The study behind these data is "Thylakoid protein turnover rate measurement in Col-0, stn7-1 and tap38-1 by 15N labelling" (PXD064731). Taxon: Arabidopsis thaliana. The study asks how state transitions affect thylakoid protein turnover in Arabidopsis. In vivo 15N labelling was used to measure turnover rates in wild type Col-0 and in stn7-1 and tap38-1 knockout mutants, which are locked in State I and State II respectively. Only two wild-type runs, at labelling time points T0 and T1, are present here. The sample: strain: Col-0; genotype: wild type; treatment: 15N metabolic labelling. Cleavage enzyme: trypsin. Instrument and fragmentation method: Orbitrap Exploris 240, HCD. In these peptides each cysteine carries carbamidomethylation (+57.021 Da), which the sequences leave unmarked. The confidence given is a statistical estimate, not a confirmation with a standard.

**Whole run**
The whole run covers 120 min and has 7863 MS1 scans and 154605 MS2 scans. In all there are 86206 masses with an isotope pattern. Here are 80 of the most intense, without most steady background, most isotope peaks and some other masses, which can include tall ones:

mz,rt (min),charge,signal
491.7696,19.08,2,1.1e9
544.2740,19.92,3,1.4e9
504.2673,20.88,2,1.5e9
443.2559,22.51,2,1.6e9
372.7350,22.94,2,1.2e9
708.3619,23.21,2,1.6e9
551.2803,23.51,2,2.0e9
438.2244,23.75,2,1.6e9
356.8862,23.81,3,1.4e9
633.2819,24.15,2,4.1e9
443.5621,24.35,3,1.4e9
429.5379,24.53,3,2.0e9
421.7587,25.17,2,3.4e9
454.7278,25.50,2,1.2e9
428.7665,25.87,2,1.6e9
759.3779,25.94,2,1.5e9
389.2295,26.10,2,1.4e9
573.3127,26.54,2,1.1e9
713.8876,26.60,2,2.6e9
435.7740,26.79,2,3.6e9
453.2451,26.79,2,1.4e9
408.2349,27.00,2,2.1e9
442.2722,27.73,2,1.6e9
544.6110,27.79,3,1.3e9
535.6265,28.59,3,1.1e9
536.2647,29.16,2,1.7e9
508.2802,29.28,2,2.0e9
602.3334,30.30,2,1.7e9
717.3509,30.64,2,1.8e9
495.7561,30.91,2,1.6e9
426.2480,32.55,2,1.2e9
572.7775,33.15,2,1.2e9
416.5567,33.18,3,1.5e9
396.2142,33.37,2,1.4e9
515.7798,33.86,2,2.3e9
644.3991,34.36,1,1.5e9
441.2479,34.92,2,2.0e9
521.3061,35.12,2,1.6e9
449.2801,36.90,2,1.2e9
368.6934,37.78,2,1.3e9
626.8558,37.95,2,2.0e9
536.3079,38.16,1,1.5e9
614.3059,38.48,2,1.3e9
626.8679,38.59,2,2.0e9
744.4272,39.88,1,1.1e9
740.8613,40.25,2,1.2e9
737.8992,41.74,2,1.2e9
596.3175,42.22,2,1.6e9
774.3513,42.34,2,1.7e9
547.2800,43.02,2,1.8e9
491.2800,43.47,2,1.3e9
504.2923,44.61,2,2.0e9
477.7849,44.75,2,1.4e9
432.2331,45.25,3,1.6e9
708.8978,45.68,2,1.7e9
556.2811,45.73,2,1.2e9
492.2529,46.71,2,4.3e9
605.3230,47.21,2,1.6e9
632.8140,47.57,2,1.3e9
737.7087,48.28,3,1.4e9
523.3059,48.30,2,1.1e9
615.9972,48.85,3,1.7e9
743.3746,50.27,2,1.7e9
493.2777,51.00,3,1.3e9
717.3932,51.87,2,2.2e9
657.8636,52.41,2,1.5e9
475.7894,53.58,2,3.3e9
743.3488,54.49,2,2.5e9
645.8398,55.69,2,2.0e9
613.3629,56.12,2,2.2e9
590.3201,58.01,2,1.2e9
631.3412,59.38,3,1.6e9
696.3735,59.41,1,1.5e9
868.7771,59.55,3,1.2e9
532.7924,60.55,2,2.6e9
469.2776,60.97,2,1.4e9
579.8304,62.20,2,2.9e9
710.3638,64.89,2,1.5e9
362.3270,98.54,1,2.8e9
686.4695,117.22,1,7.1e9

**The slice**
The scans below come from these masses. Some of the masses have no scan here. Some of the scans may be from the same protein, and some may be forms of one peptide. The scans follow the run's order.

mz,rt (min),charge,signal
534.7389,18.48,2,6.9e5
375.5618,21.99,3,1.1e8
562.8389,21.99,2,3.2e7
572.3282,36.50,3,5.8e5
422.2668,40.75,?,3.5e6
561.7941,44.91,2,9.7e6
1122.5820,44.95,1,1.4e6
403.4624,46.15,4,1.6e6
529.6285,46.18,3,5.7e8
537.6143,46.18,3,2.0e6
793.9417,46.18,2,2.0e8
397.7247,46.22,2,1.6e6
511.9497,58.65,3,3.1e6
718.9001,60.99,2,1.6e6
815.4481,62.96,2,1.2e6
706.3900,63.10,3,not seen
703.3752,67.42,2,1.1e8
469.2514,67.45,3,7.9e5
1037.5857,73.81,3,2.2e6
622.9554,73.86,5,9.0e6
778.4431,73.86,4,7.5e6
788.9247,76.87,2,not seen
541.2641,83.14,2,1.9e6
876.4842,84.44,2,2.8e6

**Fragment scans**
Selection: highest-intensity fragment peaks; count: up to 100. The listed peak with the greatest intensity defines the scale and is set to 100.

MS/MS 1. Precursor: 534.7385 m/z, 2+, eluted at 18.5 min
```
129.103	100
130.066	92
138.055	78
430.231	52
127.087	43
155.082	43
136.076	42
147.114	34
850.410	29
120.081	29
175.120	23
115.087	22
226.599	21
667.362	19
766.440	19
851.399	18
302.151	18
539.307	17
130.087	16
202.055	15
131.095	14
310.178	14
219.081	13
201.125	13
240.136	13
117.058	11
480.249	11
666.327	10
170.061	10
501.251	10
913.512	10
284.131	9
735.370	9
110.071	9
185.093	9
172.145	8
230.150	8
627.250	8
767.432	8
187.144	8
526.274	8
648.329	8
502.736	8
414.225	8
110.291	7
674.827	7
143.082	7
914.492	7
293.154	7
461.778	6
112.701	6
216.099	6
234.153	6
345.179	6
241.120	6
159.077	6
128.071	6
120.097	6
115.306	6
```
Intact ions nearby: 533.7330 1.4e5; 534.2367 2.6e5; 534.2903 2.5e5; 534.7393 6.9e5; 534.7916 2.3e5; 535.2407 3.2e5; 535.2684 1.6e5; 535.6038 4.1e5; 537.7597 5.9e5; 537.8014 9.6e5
Fragment matches: y1-H2O at 129.10; y4 at 430.23; b2-CH4SO at 155.08; y1 at 147.11; F immonium at 120.08; y1-NH3 at 130.09; b2 at 219.08; y7 at 735.37; parent-CH4SO 2+ at 502.74
Candidate: AM(ox)DSFAPGEK (highly likely, 90%)
From: Acetyl-coenzyme A carboxylase carboxyl transferase subunit beta, chloroplastic (accD, P56765)

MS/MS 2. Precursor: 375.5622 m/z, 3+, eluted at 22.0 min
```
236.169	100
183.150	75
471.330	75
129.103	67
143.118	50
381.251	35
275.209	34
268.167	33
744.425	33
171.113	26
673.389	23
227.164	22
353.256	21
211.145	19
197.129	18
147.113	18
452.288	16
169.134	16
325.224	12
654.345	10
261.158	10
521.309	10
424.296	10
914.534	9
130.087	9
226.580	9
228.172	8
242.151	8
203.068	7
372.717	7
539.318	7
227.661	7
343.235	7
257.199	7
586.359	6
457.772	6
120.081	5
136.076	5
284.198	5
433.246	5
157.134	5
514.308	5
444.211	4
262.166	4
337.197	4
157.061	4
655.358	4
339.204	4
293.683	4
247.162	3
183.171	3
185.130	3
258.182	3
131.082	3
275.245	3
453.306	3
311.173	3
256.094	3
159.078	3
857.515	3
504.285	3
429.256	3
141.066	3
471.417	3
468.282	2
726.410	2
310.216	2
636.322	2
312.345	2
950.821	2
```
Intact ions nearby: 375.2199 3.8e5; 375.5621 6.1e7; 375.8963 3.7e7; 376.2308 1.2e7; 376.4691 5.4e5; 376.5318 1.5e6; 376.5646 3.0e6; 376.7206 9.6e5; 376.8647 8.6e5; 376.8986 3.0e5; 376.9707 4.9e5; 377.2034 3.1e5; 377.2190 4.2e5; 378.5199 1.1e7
Fragment matches: y4 2+ at 236.17; a2 at 183.15; y4 at 471.33; y1-H2O at 129.10; internal LG-CO at 143.12; b4 at 381.25; y2 at 275.21; b3 at 268.17; y7 at 744.43; internal LG at 171.11; y6 at 673.39; a4 at 353.26; b2 at 211.15; internal PV at 197.13; y1 at 147.11; b5 at 452.29; internal PV-CO at 169.13; internal PVK at 325.22; b7 at 654.35; b6-H2O at 521.31; a5 at 424.30; y9 at 914.53; y1-NH3 at 130.09; internal VK at 228.17; internal GLA at 242.15; internal SD at 203.07; y7 2+ at 372.72; b6 at 539.32; y2-H2O at 257.20; y5 at 586.36; y9 2+ at 457.77; internal LGL at 284.20; internal LA-CO at 157.13; y10 2+ at 514.31; y6 2+ at 337.20; y5 2+ at 293.68; internal LA at 185.13; y2-NH3 at 258.18; internal AS-CO at 131.08; internal AS at 159.08; y8 at 857.52; y8 2+ at 429.26; internal AS-H2O at 141.07; y7-H2O at 726.41
Candidate: PLGLASDPVKK (almost certain, 99%)
From: Chlorophyll a-b binding protein CP29.2, chloroplastic (LHCB4.2, Q9XF88)

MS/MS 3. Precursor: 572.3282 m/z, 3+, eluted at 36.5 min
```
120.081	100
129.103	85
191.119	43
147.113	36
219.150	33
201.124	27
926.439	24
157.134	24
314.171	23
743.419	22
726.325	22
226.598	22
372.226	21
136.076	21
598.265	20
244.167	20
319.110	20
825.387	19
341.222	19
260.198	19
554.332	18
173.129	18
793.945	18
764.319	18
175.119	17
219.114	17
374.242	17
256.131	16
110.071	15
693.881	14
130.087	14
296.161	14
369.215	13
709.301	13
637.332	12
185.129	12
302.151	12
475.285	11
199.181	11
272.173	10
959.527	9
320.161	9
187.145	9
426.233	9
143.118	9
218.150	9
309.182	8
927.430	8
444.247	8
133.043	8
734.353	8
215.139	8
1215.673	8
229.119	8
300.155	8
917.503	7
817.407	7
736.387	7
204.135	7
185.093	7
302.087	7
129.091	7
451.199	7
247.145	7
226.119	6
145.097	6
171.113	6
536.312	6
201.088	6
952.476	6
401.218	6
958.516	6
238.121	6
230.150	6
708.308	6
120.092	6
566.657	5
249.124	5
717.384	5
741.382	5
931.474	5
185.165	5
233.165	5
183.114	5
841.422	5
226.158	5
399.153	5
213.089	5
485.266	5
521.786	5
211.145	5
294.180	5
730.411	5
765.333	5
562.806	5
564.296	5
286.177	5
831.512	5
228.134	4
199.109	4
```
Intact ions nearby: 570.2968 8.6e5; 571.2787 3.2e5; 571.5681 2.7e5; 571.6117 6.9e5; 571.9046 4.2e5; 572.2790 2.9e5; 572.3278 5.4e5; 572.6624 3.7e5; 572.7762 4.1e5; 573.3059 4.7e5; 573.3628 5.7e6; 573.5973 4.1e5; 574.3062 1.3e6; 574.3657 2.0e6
Fragment matches: F immonium at 120.08; y1-H2O at 129.10; y1 at 147.11; y2-NH3 at 201.12; b6-NH3 2+ at 314.17; y13 2+ at 743.42; y4 at 372.23; y14 2+ at 793.95; y12 2+ at 693.88; y1-NH3 at 130.09; y11 2+ at 637.33; internal FPG at 302.15; y2 at 218.15; internal PGA at 226.12; y9 2+ at 536.31; y7-NH3 2+ at 401.22; b2 at 230.15; parent-NH3 3+ at 566.66
Candidate: KTVISDRPLWFPGAK (almost certain, 99%)
From: Chlorophyll a-b binding protein CP29.2, chloroplastic (LHCB4.2, Q9XF88)

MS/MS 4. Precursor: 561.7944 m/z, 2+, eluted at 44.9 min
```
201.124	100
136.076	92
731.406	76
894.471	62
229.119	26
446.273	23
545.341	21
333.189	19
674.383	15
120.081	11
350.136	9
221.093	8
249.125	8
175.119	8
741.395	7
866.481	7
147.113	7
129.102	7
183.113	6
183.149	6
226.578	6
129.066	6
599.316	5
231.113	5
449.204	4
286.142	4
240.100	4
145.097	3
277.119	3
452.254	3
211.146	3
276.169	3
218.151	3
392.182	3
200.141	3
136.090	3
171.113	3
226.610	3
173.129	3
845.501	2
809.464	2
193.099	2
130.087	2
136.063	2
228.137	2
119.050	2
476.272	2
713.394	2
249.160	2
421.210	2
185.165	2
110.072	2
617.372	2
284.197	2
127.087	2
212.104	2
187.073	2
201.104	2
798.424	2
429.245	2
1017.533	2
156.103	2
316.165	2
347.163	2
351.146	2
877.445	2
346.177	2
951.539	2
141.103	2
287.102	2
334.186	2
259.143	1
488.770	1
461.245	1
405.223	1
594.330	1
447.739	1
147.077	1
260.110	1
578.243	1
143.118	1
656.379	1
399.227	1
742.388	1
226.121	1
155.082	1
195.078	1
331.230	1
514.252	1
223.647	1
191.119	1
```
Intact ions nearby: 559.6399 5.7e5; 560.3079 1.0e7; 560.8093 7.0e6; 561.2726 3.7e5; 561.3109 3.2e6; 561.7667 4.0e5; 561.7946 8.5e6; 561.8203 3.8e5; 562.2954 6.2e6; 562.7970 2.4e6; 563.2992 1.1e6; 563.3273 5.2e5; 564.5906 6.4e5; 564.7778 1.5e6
Fragment matches: a2 at 201.12; Y immonium at 136.08; y7 at 731.41; y8 at 894.47; b2 at 229.12; y4 at 446.27; y5 at 545.34; y3 at 333.19; y6 at 674.38; internal YGE at 350.14; internal YG at 221.09; y1 at 175.12; b4 at 449.20; internal GEV at 286.14; y2 at 276.17; b3 at 392.18; internal IG at 171.11; internal YG-CO at 193.10; y7-H2O at 713.39; a4 at 421.21; internal GE at 187.07; y4-NH3 at 429.25; y3-NH3 at 316.17; y8-NH3 at 877.45; y2-NH3 at 259.14; y8 2+ at 447.74; b5 at 578.24; internal IG-CO at 143.12; y6-H2O at 656.38; internal GEVI at 399.23
Candidate: N(deam)LYGEVIGTR (almost certain, 98%)
From: Chlorophyll a-b binding protein CP29.2, chloroplastic (LHCB4.2, Q9XF88)

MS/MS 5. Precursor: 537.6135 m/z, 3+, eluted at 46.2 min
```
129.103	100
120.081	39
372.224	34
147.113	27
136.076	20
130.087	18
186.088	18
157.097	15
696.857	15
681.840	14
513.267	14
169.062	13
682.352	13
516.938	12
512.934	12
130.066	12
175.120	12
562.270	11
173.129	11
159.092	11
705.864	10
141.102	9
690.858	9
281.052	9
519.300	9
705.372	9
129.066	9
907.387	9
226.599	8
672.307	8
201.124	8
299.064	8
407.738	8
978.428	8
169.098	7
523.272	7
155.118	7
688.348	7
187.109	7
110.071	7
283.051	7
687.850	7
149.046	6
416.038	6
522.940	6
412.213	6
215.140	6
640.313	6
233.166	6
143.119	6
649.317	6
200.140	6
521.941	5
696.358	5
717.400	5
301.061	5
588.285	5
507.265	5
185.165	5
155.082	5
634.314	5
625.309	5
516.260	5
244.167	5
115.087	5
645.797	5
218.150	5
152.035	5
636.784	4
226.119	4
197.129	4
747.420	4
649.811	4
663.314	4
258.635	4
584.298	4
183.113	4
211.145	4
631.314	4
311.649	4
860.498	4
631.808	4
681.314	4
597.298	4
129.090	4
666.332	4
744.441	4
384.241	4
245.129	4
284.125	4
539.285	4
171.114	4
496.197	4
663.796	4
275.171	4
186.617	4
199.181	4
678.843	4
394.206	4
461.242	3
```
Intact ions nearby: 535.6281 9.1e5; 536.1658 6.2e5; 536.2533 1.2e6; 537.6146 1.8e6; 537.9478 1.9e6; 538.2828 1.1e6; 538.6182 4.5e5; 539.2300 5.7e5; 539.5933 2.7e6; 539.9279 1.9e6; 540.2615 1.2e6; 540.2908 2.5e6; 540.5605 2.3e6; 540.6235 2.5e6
Against scan 3, the neutral mass is about 104.14 Da lighter. The peaks in common include scan 3's y1, y2 and y4.
Fragment matches: y1-H2O at 129.10; F immonium at 120.08; y4 at 372.22; y1 at 147.11; y1-NH3 at 130.09; y12-H2O 2+ at 696.86; a2 at 173.13; W immonium at 159.09; y12 2+ at 705.86; y5 at 519.30; y6 at 705.37; b2 at 201.12; y6-NH3 at 688.35; y11-H2O 2+ at 640.31; y11 2+ at 649.32; y2-H2O at 200.14; y2 at 218.15; internal PGA at 226.12; b2-H2O at 183.11; y10-NH3 2+ at 597.30; y3 at 275.17; y4 2+ at 186.62
Candidate: TVISDRPLWFPGAK + an aluminium ion in place of three protons (+23.958 Da) (site open) (highly likely, 90%)
From: Chlorophyll a-b binding protein CP29.2, chloroplastic (LHCB4.2, Q9XF88)

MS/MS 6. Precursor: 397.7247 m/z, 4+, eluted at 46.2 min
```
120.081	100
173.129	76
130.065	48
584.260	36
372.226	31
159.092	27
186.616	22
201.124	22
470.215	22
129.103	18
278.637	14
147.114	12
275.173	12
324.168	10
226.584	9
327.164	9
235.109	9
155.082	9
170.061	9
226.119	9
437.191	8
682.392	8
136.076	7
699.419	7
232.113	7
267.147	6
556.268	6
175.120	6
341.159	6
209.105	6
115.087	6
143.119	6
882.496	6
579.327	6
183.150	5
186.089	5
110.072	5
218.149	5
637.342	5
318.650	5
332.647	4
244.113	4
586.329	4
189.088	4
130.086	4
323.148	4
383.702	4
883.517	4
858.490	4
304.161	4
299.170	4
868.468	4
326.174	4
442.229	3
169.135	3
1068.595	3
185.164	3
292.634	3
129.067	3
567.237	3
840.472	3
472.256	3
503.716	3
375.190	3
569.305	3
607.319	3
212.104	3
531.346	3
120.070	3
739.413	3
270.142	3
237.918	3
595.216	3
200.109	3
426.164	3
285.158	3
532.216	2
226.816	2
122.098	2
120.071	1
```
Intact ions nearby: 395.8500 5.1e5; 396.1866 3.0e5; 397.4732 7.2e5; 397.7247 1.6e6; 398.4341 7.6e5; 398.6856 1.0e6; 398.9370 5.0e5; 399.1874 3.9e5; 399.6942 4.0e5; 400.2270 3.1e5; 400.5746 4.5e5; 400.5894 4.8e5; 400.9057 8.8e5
Fragment matches: F immonium at 120.08; a2 at 173.13; y4 at 372.23; W immonium at 159.09; y4 2+ at 186.62; b2 at 201.12; y1-H2O at 129.10; y1 at 147.11; y3 at 275.17; internal PG at 155.08; internal PGA at 226.12; b8 at 882.50; y2 at 218.15; y11 2+ at 637.34; y1-NH3 at 130.09; b9 at 1068.60; internal GA at 129.07; internal ISDR at 472.26
Candidate: TVISDRPLWFPGAK picked at isotope +1 (almost certain, 99%)
From: Chlorophyll a-b binding protein CP29.2, chloroplastic (LHCB4.2, Q9XF88)

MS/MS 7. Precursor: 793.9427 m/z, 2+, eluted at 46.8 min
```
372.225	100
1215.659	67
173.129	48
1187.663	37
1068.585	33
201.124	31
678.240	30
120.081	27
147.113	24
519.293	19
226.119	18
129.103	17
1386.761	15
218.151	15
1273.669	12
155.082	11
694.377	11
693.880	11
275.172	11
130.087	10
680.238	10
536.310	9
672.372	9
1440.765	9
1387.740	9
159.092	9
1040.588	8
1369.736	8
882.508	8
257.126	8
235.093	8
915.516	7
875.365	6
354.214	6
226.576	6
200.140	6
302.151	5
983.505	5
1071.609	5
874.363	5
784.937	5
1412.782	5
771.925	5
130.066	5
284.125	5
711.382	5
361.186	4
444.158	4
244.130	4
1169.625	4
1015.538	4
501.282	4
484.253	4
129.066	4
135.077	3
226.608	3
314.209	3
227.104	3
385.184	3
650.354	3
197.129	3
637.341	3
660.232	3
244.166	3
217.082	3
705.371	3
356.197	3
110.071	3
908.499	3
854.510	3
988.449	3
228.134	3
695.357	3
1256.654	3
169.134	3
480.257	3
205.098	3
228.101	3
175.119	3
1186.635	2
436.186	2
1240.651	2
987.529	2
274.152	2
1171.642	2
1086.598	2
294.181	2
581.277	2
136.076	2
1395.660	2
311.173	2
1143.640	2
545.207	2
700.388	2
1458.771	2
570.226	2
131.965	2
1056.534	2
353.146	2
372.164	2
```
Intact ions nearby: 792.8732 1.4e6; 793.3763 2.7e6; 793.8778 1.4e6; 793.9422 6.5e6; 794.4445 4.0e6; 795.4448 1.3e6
Relative to scan 5, the neutral mass is about 23.95 Da lighter. Shared peaks include that scan's b2, y1, y2, y3, y4, y5 and y6. Shifted by that mass, divided by the ion's charge: that scan's y11 2+ to 637.34, y12 2+ to 693.88.
Fragment matches: y4 at 372.23; b10 at 1215.66; a2 at 173.13; a10 at 1187.66; b9 at 1068.59; b2 at 201.12; F immonium at 120.08; y1 at 147.11; y5 at 519.29; internal PGA at 226.12; y1-H2O at 129.10; y12 at 1386.76; y2 at 218.15; y11 at 1273.67; internal PG at 155.08; y12 2+ iso1 at 694.38; y12 2+ at 693.88; y3 at 275.17; y1-NH3 at 130.09; y9 2+ at 536.31; b6 at 672.37; b13 at 1440.77; W immonium at 159.09; a9 at 1040.59; b12 at 1369.74; b8 at 882.51; y8 at 915.52; y4-H2O at 354.21; y2-H2O at 200.14; internal FPG at 302.15; y9 at 1071.61; parent-H2O 2+ at 784.94; y10-NH3 at 1169.63; internal GA at 129.07; b3 at 314.21; y11 2+ at 637.34; y6 at 705.37; a8 at 854.51; y11-NH3 at 1256.65; y10 at 1186.64
Candidate: TVISDRPLWFPGAK (almost certain, 99%)
From: Chlorophyll a-b binding protein CP29.2, chloroplastic (LHCB4.2, Q9XF88)

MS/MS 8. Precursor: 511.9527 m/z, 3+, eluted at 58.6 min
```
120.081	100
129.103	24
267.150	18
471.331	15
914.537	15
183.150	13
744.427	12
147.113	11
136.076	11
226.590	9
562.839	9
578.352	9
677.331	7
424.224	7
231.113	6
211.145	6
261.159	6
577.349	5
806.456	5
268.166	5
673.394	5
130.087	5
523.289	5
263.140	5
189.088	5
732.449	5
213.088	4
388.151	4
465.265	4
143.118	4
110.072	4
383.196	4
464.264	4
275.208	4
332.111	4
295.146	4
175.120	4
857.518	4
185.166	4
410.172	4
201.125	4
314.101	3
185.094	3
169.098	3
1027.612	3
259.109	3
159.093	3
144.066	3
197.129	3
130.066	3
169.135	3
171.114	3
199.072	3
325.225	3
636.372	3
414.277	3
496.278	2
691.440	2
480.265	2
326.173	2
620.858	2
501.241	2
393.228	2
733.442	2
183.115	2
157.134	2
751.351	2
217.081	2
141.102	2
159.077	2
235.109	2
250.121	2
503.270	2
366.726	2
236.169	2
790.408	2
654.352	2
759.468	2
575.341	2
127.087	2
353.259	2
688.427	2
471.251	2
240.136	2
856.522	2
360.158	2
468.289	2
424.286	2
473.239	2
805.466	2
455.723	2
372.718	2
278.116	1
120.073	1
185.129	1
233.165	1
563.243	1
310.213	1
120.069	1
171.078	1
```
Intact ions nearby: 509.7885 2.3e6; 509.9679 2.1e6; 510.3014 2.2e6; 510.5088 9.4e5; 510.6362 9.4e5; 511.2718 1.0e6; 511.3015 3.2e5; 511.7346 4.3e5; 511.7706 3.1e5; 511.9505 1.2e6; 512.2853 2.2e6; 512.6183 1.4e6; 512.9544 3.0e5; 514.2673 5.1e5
Against scan 2, this peptide measures about 409.17 Da heavier. The peaks in common include that scan's y2, y4, y4 2+, y6, y7, y7 2+, y8 and y9. Shifted by that mass: that scan's b3 to 677.33 (b6 here).
Fragment matches: F immonium at 120.08; y1-H2O at 129.10; a2 at 267.15; y4 at 471.33; y9 at 914.54; internal PL-CO at 183.15; y7 at 744.43; y1 at 147.11; y11 2+ at 562.84; b6 at 677.33; internal PL at 211.15; internal PLG at 268.17; y6 at 673.39; y1-NH3 at 130.09; internal DP at 213.09; internal LG-CO at 143.12; internal DPLG at 383.20; y2 at 275.21; b2 at 295.15; y8 at 857.52; b3 at 410.17; internal DP-CO at 185.09; y10 at 1027.61; internal PV at 197.13; internal PV-CO at 169.14; internal LG at 171.11; internal PVK at 325.23; internal DPL at 326.17; internal LA-CO at 157.13; internal AS at 159.08; y4 2+ at 236.17; internal FDP at 360.16; internal FDPL at 473.24; y7 2+ at 372.72; internal LA at 185.13
Candidate: FFDPLGLASDPVKK (almost certain, 99%)
From: Chlorophyll a-b binding protein CP29.2, chloroplastic (LHCB4.2, Q9XF88)
Looks chimeric with: DTDILAAFR, charge 2, m/z 511.27; its peaks: y1 at 175.12; b2 at 217.08; b3 at 332.11; y3 at 393.23; y4 at 464.26; y5 at 577.35

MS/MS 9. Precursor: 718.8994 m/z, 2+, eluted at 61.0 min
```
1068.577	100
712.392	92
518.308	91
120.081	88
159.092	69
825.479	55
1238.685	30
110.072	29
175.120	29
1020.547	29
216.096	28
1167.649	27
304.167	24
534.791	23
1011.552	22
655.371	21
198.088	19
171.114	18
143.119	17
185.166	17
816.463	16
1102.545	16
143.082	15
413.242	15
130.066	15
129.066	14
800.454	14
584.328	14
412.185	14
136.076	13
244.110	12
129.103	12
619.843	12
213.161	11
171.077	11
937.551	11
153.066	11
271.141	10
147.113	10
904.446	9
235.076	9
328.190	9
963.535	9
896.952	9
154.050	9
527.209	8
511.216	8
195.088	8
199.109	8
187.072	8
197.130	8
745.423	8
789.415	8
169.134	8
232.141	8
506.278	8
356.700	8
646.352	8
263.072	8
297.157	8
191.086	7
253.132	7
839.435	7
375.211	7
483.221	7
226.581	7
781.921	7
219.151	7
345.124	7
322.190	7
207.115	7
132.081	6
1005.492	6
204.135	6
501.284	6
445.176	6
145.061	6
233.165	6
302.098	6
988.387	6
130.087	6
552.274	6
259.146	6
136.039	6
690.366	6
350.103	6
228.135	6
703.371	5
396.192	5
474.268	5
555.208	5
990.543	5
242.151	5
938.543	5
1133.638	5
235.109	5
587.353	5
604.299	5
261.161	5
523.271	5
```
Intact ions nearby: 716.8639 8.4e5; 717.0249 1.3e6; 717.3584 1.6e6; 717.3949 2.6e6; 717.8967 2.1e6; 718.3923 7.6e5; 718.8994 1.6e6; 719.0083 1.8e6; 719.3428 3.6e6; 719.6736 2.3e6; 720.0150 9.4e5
Fragment matches: F immonium at 120.08; y11 at 1020.55; b3 at 304.17; y9 at 816.46; a2 at 129.10; y1 at 147.11; y10 at 963.54; y8 at 745.42; y7 at 646.35; y2 at 204.14; y1-NH3 at 130.09; b5 at 474.27; b10 at 990.54; y12 at 1133.64
Candidate: VGFLGFAVQAAATGK (almost certain, 98%)
From: Chlorophyll a-b binding protein CP29.2, chloroplastic (LHCB4.2, Q9XF88)

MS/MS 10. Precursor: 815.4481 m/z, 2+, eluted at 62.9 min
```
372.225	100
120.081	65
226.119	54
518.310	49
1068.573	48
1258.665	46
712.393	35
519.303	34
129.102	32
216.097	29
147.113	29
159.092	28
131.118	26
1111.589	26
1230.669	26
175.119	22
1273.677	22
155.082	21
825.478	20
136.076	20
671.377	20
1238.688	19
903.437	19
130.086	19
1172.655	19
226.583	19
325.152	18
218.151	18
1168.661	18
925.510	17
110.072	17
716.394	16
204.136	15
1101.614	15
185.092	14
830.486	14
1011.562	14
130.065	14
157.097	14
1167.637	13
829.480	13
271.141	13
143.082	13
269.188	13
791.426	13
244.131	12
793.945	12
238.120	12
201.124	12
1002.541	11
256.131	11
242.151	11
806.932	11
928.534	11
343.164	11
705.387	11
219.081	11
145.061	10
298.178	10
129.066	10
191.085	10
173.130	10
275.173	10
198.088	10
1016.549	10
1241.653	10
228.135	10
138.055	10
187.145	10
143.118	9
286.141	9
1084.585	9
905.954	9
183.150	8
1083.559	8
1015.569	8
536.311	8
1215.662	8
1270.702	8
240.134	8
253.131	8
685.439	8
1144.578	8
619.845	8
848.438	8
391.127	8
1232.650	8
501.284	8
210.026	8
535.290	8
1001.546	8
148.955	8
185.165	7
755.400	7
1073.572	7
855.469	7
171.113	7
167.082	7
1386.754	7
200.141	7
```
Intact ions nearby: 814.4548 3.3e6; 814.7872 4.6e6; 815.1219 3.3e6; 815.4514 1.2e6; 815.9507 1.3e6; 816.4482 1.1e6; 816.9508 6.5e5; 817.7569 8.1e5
Relative to scan 7, this peptide measures about 43.01 Da heavier. Recurring here: that scan's y1, y2, y3, y4, y9 2+, y11 and y12. Moved by the same mass: scan 7's b2 to 244.13, b8 to 925.51, b9 to 1111.59, b10 to 1258.67.
Fragment matches: y4 at 372.23; F immonium at 120.08; b2-H2O at 226.12; b10 at 1258.67; y1-H2O at 129.10; y1 at 147.11; W immonium at 159.09; b9 at 1111.59; a10 at 1230.67; y11 at 1273.68; y1-NH3 at 130.09; y2 at 218.15; b8 at 925.51; b2 at 244.13; y2-NH3 at 201.12; parent-NH3 2+ at 806.93; b1 at 145.06; y3 at 275.17; y9 2+ at 536.31; y12 at 1386.75; y2-H2O at 200.14
Candidate: (carb)-TVISDRPLWFPGAK (highly likely, 90%)
From: Chlorophyll a-b binding protein CP29.2, chloroplastic (LHCB4.2, Q9XF88)

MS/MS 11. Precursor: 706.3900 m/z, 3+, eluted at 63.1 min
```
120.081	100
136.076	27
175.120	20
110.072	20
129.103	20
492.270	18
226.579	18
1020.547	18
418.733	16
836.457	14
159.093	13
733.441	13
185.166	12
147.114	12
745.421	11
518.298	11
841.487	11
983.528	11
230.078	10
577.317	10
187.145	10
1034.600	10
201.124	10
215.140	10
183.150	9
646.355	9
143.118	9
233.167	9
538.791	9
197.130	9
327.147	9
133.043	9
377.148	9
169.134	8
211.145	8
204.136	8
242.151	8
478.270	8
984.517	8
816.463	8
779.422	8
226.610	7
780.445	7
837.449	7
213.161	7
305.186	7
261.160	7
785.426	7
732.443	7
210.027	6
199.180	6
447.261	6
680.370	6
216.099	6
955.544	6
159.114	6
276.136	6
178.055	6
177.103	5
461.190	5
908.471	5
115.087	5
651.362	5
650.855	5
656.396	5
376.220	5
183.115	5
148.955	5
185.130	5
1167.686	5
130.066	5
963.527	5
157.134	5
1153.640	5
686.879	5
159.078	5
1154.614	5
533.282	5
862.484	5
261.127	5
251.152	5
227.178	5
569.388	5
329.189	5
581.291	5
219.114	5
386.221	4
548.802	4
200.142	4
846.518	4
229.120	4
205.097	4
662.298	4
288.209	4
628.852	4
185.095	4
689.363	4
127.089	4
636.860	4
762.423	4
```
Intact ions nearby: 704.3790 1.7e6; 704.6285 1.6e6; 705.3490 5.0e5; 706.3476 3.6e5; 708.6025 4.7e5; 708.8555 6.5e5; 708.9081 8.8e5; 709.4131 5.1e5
Fragment matches: F immonium at 120.08; H immonium at 110.07; y1-H2O at 129.10; b9 2+ at 492.27; y11 at 1020.55; b8 2+ at 418.73; b8 at 836.46; y1 at 147.11; y8 at 745.42; y6 at 518.30; b9 at 983.53; b11 2+ at 577.32; y7 at 646.36; y2 at 204.14; y9 at 816.46; b7 at 779.42; y3 at 305.19; y5 at 447.26; b6 at 680.37; internal GFA at 276.14; b12 2+ iso1 at 651.36; b12 2+ at 650.86; y4 at 376.22; y10 at 963.53; b11 at 1153.64; b10 2+ at 548.80
Candidate: HARLAMVGFLGFAVQAAATGK picked at isotope +1 (almost certain, 99%)
From: Chlorophyll a-b binding protein CP29.2, chloroplastic (LHCB4.2, Q9XF88)

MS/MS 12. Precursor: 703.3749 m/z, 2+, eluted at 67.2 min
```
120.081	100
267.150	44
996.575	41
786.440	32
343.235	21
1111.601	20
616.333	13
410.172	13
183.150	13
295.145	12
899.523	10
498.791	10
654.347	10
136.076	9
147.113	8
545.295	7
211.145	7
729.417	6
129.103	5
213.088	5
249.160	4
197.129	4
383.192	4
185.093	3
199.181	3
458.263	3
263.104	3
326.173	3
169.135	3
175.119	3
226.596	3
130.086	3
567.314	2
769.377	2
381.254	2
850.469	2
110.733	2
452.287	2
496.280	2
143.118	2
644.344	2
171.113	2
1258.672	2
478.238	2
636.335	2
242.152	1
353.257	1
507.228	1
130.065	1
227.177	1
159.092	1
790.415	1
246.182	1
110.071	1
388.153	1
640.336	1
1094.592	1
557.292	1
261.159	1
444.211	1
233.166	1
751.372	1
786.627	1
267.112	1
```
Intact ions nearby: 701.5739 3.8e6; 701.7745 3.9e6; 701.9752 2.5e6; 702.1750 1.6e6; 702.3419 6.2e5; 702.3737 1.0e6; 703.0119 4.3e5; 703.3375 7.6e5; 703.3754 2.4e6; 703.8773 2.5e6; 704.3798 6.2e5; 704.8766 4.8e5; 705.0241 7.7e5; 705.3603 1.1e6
Relative to scan 8, this peptide measures about 128.10 Da lighter. Shared peaks include scan 8's b2, b3 and y1. Shifted by that mass: that scan's y4 to 343.24 (y3 here), y6 to 545.30 (y5 here), y7 to 616.33 (y6 here), y8 to 729.42 (y7 here), y9 to 786.44 (y8 here).
Fragment matches: F immonium at 120.08; a2 at 267.15; y10 at 996.58; y8 at 786.44; y3 at 343.24; y11 at 1111.60; y6 at 616.33; b3 at 410.17; internal PL-CO at 183.15; b2 at 295.15; y9 at 899.52; y10 2+ at 498.79; y1 at 147.11; y5 at 545.30; internal PL at 211.15; y7 at 729.42; y1-H2O at 129.10; internal DP at 213.09; internal PV at 197.13; internal DPLG at 383.19; internal DP-CO at 185.09; y4 at 458.26; internal FD at 263.10; internal DPL at 326.17; internal PV-CO at 169.14; y1-NH3 at 130.09; internal PLGL at 381.25; internal PLGLA at 452.29; internal LG-CO at 143.12; internal LG at 171.11; y12 at 1258.67; internal GLA at 242.15; b4 at 507.23; b7 at 790.42; y2 at 246.18
Candidate: FFDPLGLASDPVK (almost certain, 99%)
From: Chlorophyll a-b binding protein CP29.2, chloroplastic (LHCB4.2, Q9XF88)

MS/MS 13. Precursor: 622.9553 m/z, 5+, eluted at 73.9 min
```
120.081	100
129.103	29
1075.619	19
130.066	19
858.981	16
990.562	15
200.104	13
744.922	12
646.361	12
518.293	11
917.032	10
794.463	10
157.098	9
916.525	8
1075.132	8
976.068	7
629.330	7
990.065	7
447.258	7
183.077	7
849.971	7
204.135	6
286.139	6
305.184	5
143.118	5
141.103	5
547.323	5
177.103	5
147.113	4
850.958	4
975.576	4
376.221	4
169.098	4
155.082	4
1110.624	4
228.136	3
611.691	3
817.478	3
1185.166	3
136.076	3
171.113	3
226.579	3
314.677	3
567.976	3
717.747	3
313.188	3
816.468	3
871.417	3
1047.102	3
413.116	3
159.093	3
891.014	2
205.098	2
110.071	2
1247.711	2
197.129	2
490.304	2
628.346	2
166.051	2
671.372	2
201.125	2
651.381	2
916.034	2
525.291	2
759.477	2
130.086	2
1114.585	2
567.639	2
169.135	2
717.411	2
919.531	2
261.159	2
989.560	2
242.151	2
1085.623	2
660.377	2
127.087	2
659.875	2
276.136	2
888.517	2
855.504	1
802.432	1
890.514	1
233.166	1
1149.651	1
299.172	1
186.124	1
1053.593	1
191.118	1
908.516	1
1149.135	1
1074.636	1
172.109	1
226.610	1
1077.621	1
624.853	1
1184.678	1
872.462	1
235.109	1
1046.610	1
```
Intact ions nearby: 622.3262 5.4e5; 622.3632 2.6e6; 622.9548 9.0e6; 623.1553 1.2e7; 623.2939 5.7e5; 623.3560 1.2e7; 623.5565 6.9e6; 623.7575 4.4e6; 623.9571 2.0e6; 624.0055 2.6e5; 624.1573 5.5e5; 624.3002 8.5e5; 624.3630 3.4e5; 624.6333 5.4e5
Against scan 9, the neutral mass is about 1673.96 Da heavier. Shared peaks include scan 9's y1, y2, y7 and y9.
Fragment matches: F immonium at 120.08; y1-H2O at 129.10; y20 2+ iso1 at 990.56; b2 at 200.10; y7 at 646.36; y6 at 518.29; y7-NH3 at 629.33; y20 2+ at 990.07; y5 at 447.26; b2-NH3 at 183.08; y2 at 204.14; y3 at 305.18; y1 at 147.11; y4 at 376.22; y7-H2O 2+ at 314.68; b3 at 313.19; y9 at 816.47; H immonium at 110.07; y7-H2O at 628.35; b17 2+ at 916.03; y1-NH3 at 130.09; b18 2+ at 989.56; y20 3+ at 660.38; internal GFA at 276.14; internal AVQ at 299.17; y2-H2O at 186.12; b20 2+ at 1074.64; a2 at 172.11
Candidate: AQLQLAEIKHARLAMVGFLGFAVQAAATGK (highly likely, 90%)
From: Chlorophyll a-b binding protein CP29.2, chloroplastic (LHCB4.2, Q9XF88)

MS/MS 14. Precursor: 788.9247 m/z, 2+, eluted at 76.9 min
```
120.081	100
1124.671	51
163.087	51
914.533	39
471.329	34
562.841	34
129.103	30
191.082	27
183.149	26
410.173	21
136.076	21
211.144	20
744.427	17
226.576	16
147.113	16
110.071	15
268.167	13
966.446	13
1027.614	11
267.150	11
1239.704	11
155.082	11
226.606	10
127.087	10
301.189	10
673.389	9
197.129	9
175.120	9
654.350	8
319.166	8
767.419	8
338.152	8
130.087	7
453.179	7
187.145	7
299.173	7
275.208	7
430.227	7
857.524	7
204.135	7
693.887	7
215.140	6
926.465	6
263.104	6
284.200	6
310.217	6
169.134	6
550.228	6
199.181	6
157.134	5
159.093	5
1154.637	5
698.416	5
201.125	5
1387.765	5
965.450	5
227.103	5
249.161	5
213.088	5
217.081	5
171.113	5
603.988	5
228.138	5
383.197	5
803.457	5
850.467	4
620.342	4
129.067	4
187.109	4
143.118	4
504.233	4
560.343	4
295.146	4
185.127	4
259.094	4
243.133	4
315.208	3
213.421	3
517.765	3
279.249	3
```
Compared with scan 8, the neutral mass is about 43.00 Da heavier. Shared peaks include scan 8's y1, y2, y4, y6, y7, y9, y10 and y11 2+. Shifted by that mass: scan 8's b2 to 338.15, b3 to 453.18.
Fragment matches: F immonium at 120.08; y11 at 1124.67; a1 at 163.09; y9 at 914.53; y4 at 471.33; y11 2+ at 562.84; y1-H2O at 129.10; b1 at 191.08; internal PL-CO at 183.15; internal PL at 211.14; y7 at 744.43; y1 at 147.11; internal PLG at 268.17; y10 at 1027.61; y12 at 1239.70; y6 at 673.39; internal PV at 197.13; b2 at 338.15; y1-NH3 at 130.09; b3 at 453.18; y2 at 275.21; y13 2+ at 693.89; internal FD at 263.10; internal LGL at 284.20; internal PV-CO at 169.13; b4 at 550.23; internal LA-CO at 157.13; internal DP at 213.09; internal LG at 171.11; internal LG-CO at 143.12; internal LA at 185.13
Candidate: (carb)-FFDPLGLASDPVKK (highly likely, 85%) or something unlisted (less likely, 15%)
From: Chlorophyll a-b binding protein CP29.2, chloroplastic (LHCB4.2, Q9XF88)

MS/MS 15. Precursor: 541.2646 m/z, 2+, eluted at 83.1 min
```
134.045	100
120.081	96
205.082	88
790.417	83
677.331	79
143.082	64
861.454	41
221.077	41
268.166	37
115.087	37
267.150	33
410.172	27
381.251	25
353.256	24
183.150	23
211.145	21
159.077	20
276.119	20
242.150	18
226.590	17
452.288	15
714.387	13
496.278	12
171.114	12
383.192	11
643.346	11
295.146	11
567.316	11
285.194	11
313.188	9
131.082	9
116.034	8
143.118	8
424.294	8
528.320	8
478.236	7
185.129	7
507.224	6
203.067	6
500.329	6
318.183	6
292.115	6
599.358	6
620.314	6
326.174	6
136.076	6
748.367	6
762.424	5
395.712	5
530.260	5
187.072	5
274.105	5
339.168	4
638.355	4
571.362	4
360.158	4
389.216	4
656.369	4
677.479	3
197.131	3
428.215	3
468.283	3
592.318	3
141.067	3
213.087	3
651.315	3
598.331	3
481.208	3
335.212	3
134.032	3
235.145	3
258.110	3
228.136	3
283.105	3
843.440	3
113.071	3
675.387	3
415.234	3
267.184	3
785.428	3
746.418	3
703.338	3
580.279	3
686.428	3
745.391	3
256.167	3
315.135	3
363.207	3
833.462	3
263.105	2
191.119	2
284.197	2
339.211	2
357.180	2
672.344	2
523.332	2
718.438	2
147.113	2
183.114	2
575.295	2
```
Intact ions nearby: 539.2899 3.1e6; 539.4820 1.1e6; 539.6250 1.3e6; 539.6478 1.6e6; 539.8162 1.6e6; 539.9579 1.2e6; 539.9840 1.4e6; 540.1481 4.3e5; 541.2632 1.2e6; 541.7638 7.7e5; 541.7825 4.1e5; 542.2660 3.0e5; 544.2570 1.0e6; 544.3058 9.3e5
Against scan 12, this peptide measures about 324.22 Da lighter. The peaks in common include that scan's b2, b3, b4 and b7. Moved by the same mass: scan 12's y4 to 134.05 (y1 here), y5 to 221.08 (y2 here), y6 to 292.12 (y3 here).
Fragment matches: y1 at 134.05; F immonium at 120.08; b7 at 790.42; b6 at 677.33; b8 at 861.45; y2 at 221.08; internal PLG at 268.17; a2 at 267.15; b3 at 410.17; internal PLGL at 381.25; internal PL-CO at 183.15; internal PL at 211.15; internal AS at 159.08; internal GLA at 242.15; internal PLGLA at 452.29; internal LG at 171.11; internal DPLG at 383.19; b2 at 295.15; internal AS-CO at 131.08; y1-H2O at 116.03; internal LG-CO at 143.12; internal LA at 185.13; b4 at 507.22; y2-H2O at 203.07; y3 at 292.12; b5 at 620.31; internal DPL at 326.17; a7 at 762.42; y3-H2O at 274.11; internal FDP at 360.16; a5 at 592.32; internal AS-H2O at 141.07; internal DP at 213.09; b8-H2O at 843.44; a8 at 833.46; internal FD at 263.11; internal LGL at 284.20
Candidate: FFDPLGLASD (almost certain, 99%)
From: Chlorophyll a-b binding protein CP29.2, chloroplastic (LHCB4.2, Q9XF88)

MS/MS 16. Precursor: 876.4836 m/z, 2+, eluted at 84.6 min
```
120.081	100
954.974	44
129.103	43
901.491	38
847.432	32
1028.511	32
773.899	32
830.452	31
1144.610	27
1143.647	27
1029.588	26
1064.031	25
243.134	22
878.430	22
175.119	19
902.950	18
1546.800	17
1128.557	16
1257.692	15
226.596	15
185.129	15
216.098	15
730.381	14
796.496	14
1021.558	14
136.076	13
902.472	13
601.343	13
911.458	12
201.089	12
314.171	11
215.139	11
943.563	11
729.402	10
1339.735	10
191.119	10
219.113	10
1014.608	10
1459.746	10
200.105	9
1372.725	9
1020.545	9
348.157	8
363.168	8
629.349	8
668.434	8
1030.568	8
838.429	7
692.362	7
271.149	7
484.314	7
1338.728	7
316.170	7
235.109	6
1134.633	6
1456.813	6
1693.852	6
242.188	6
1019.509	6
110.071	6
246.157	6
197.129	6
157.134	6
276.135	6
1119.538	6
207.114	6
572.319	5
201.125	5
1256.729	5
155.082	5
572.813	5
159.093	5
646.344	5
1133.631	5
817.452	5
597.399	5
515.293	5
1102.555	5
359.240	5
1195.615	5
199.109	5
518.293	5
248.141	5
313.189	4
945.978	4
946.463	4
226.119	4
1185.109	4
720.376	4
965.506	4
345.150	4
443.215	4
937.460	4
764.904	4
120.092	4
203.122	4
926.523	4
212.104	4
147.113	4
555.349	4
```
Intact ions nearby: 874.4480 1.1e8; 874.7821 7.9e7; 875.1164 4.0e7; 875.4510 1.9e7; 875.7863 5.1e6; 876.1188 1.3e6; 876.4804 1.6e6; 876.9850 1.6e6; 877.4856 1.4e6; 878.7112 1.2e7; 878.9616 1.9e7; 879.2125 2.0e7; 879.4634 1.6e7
Relative to scan 9, the neutral mass is about 315.17 Da heavier. Shared peaks include scan 9's y1, y7, y11 and y12.
Fragment matches: F immonium at 120.08; y1-H2O at 129.10; b2 at 185.13; y11 at 1020.55; b3 at 316.17; y12 iso1 at 1134.63; a2 at 157.13; y7 at 646.34; y12 at 1133.63; y6 at 518.29; y1 at 147.11
Candidate: LAMVGFLGFAVQAAATGK (highly likely, 90%)
From: Chlorophyll a-b binding protein CP29.2, chloroplastic (LHCB4.2, Q9XF88)

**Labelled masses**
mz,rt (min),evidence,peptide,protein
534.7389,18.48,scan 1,AM(ox)DSFAPGEK,accD
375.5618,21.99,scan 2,PLGLASDPVKK,LHCB4.2
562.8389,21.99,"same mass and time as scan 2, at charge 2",PLGLASDPVKK,LHCB4.2
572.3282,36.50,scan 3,KTVISDRPLWFPGAK,LHCB4.2
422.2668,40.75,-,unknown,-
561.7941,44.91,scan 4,N(deam)LYGEVIGTR,LHCB4.2
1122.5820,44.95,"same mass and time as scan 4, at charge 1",N(deam)LYGEVIGTR,LHCB4.2
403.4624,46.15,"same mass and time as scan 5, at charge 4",TVISDRPLWFPGAK with an aluminium ion in place of three protons (+23.958 Da); the site is not settled,LHCB4.2
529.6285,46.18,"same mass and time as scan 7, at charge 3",TVISDRPLWFPGAK,LHCB4.2
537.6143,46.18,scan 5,TVISDRPLWFPGAK with an aluminium ion in place of three protons (+23.958 Da) (unlocalised),LHCB4.2
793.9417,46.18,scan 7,TVISDRPLWFPGAK,LHCB4.2
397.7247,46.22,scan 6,TVISDRPLWFPGAK picked at isotope +1,LHCB4.2
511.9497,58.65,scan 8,FFDPLGLASDPVKK,LHCB4.2
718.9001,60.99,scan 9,VGFLGFAVQAAATGK,LHCB4.2
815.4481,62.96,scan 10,(carb)-TVISDRPLWFPGAK,LHCB4.2
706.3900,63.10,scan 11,HARLAMVGFLGFAVQAAATGK picked at isotope +1,LHCB4.2
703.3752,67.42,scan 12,FFDPLGLASDPVK,LHCB4.2
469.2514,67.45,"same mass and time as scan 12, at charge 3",FFDPLGLASDPVK,LHCB4.2
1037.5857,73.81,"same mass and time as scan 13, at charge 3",AQLQLAEIKHARLAMVGFLGFAVQAAATGK,LHCB4.2
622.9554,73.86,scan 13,AQLQLAEIKHARLAMVGFLGFAVQAAATGK,LHCB4.2
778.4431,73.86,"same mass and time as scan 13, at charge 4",AQLQLAEIKHARLAMVGFLGFAVQAAATGK,LHCB4.2
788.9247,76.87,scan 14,(carb)-FFDPLGLASDPVKK,LHCB4.2
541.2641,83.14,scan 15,FFDPLGLASD,LHCB4.2
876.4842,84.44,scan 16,LAMVGFLGFAVQAAATGK,LHCB4.2

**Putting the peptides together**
- Scans 2, 3, 4, 5, 6, 7, 8, 9, 10, 11, 12, 13, 14, 15 and 16: 11 peptides of Chlorophyll a-b binding protein CP29.2, chloroplastic (LHCB4.2, Q9XF88). These scans cover residues 46-60, 101-110 and 219-262 of its 287 residues.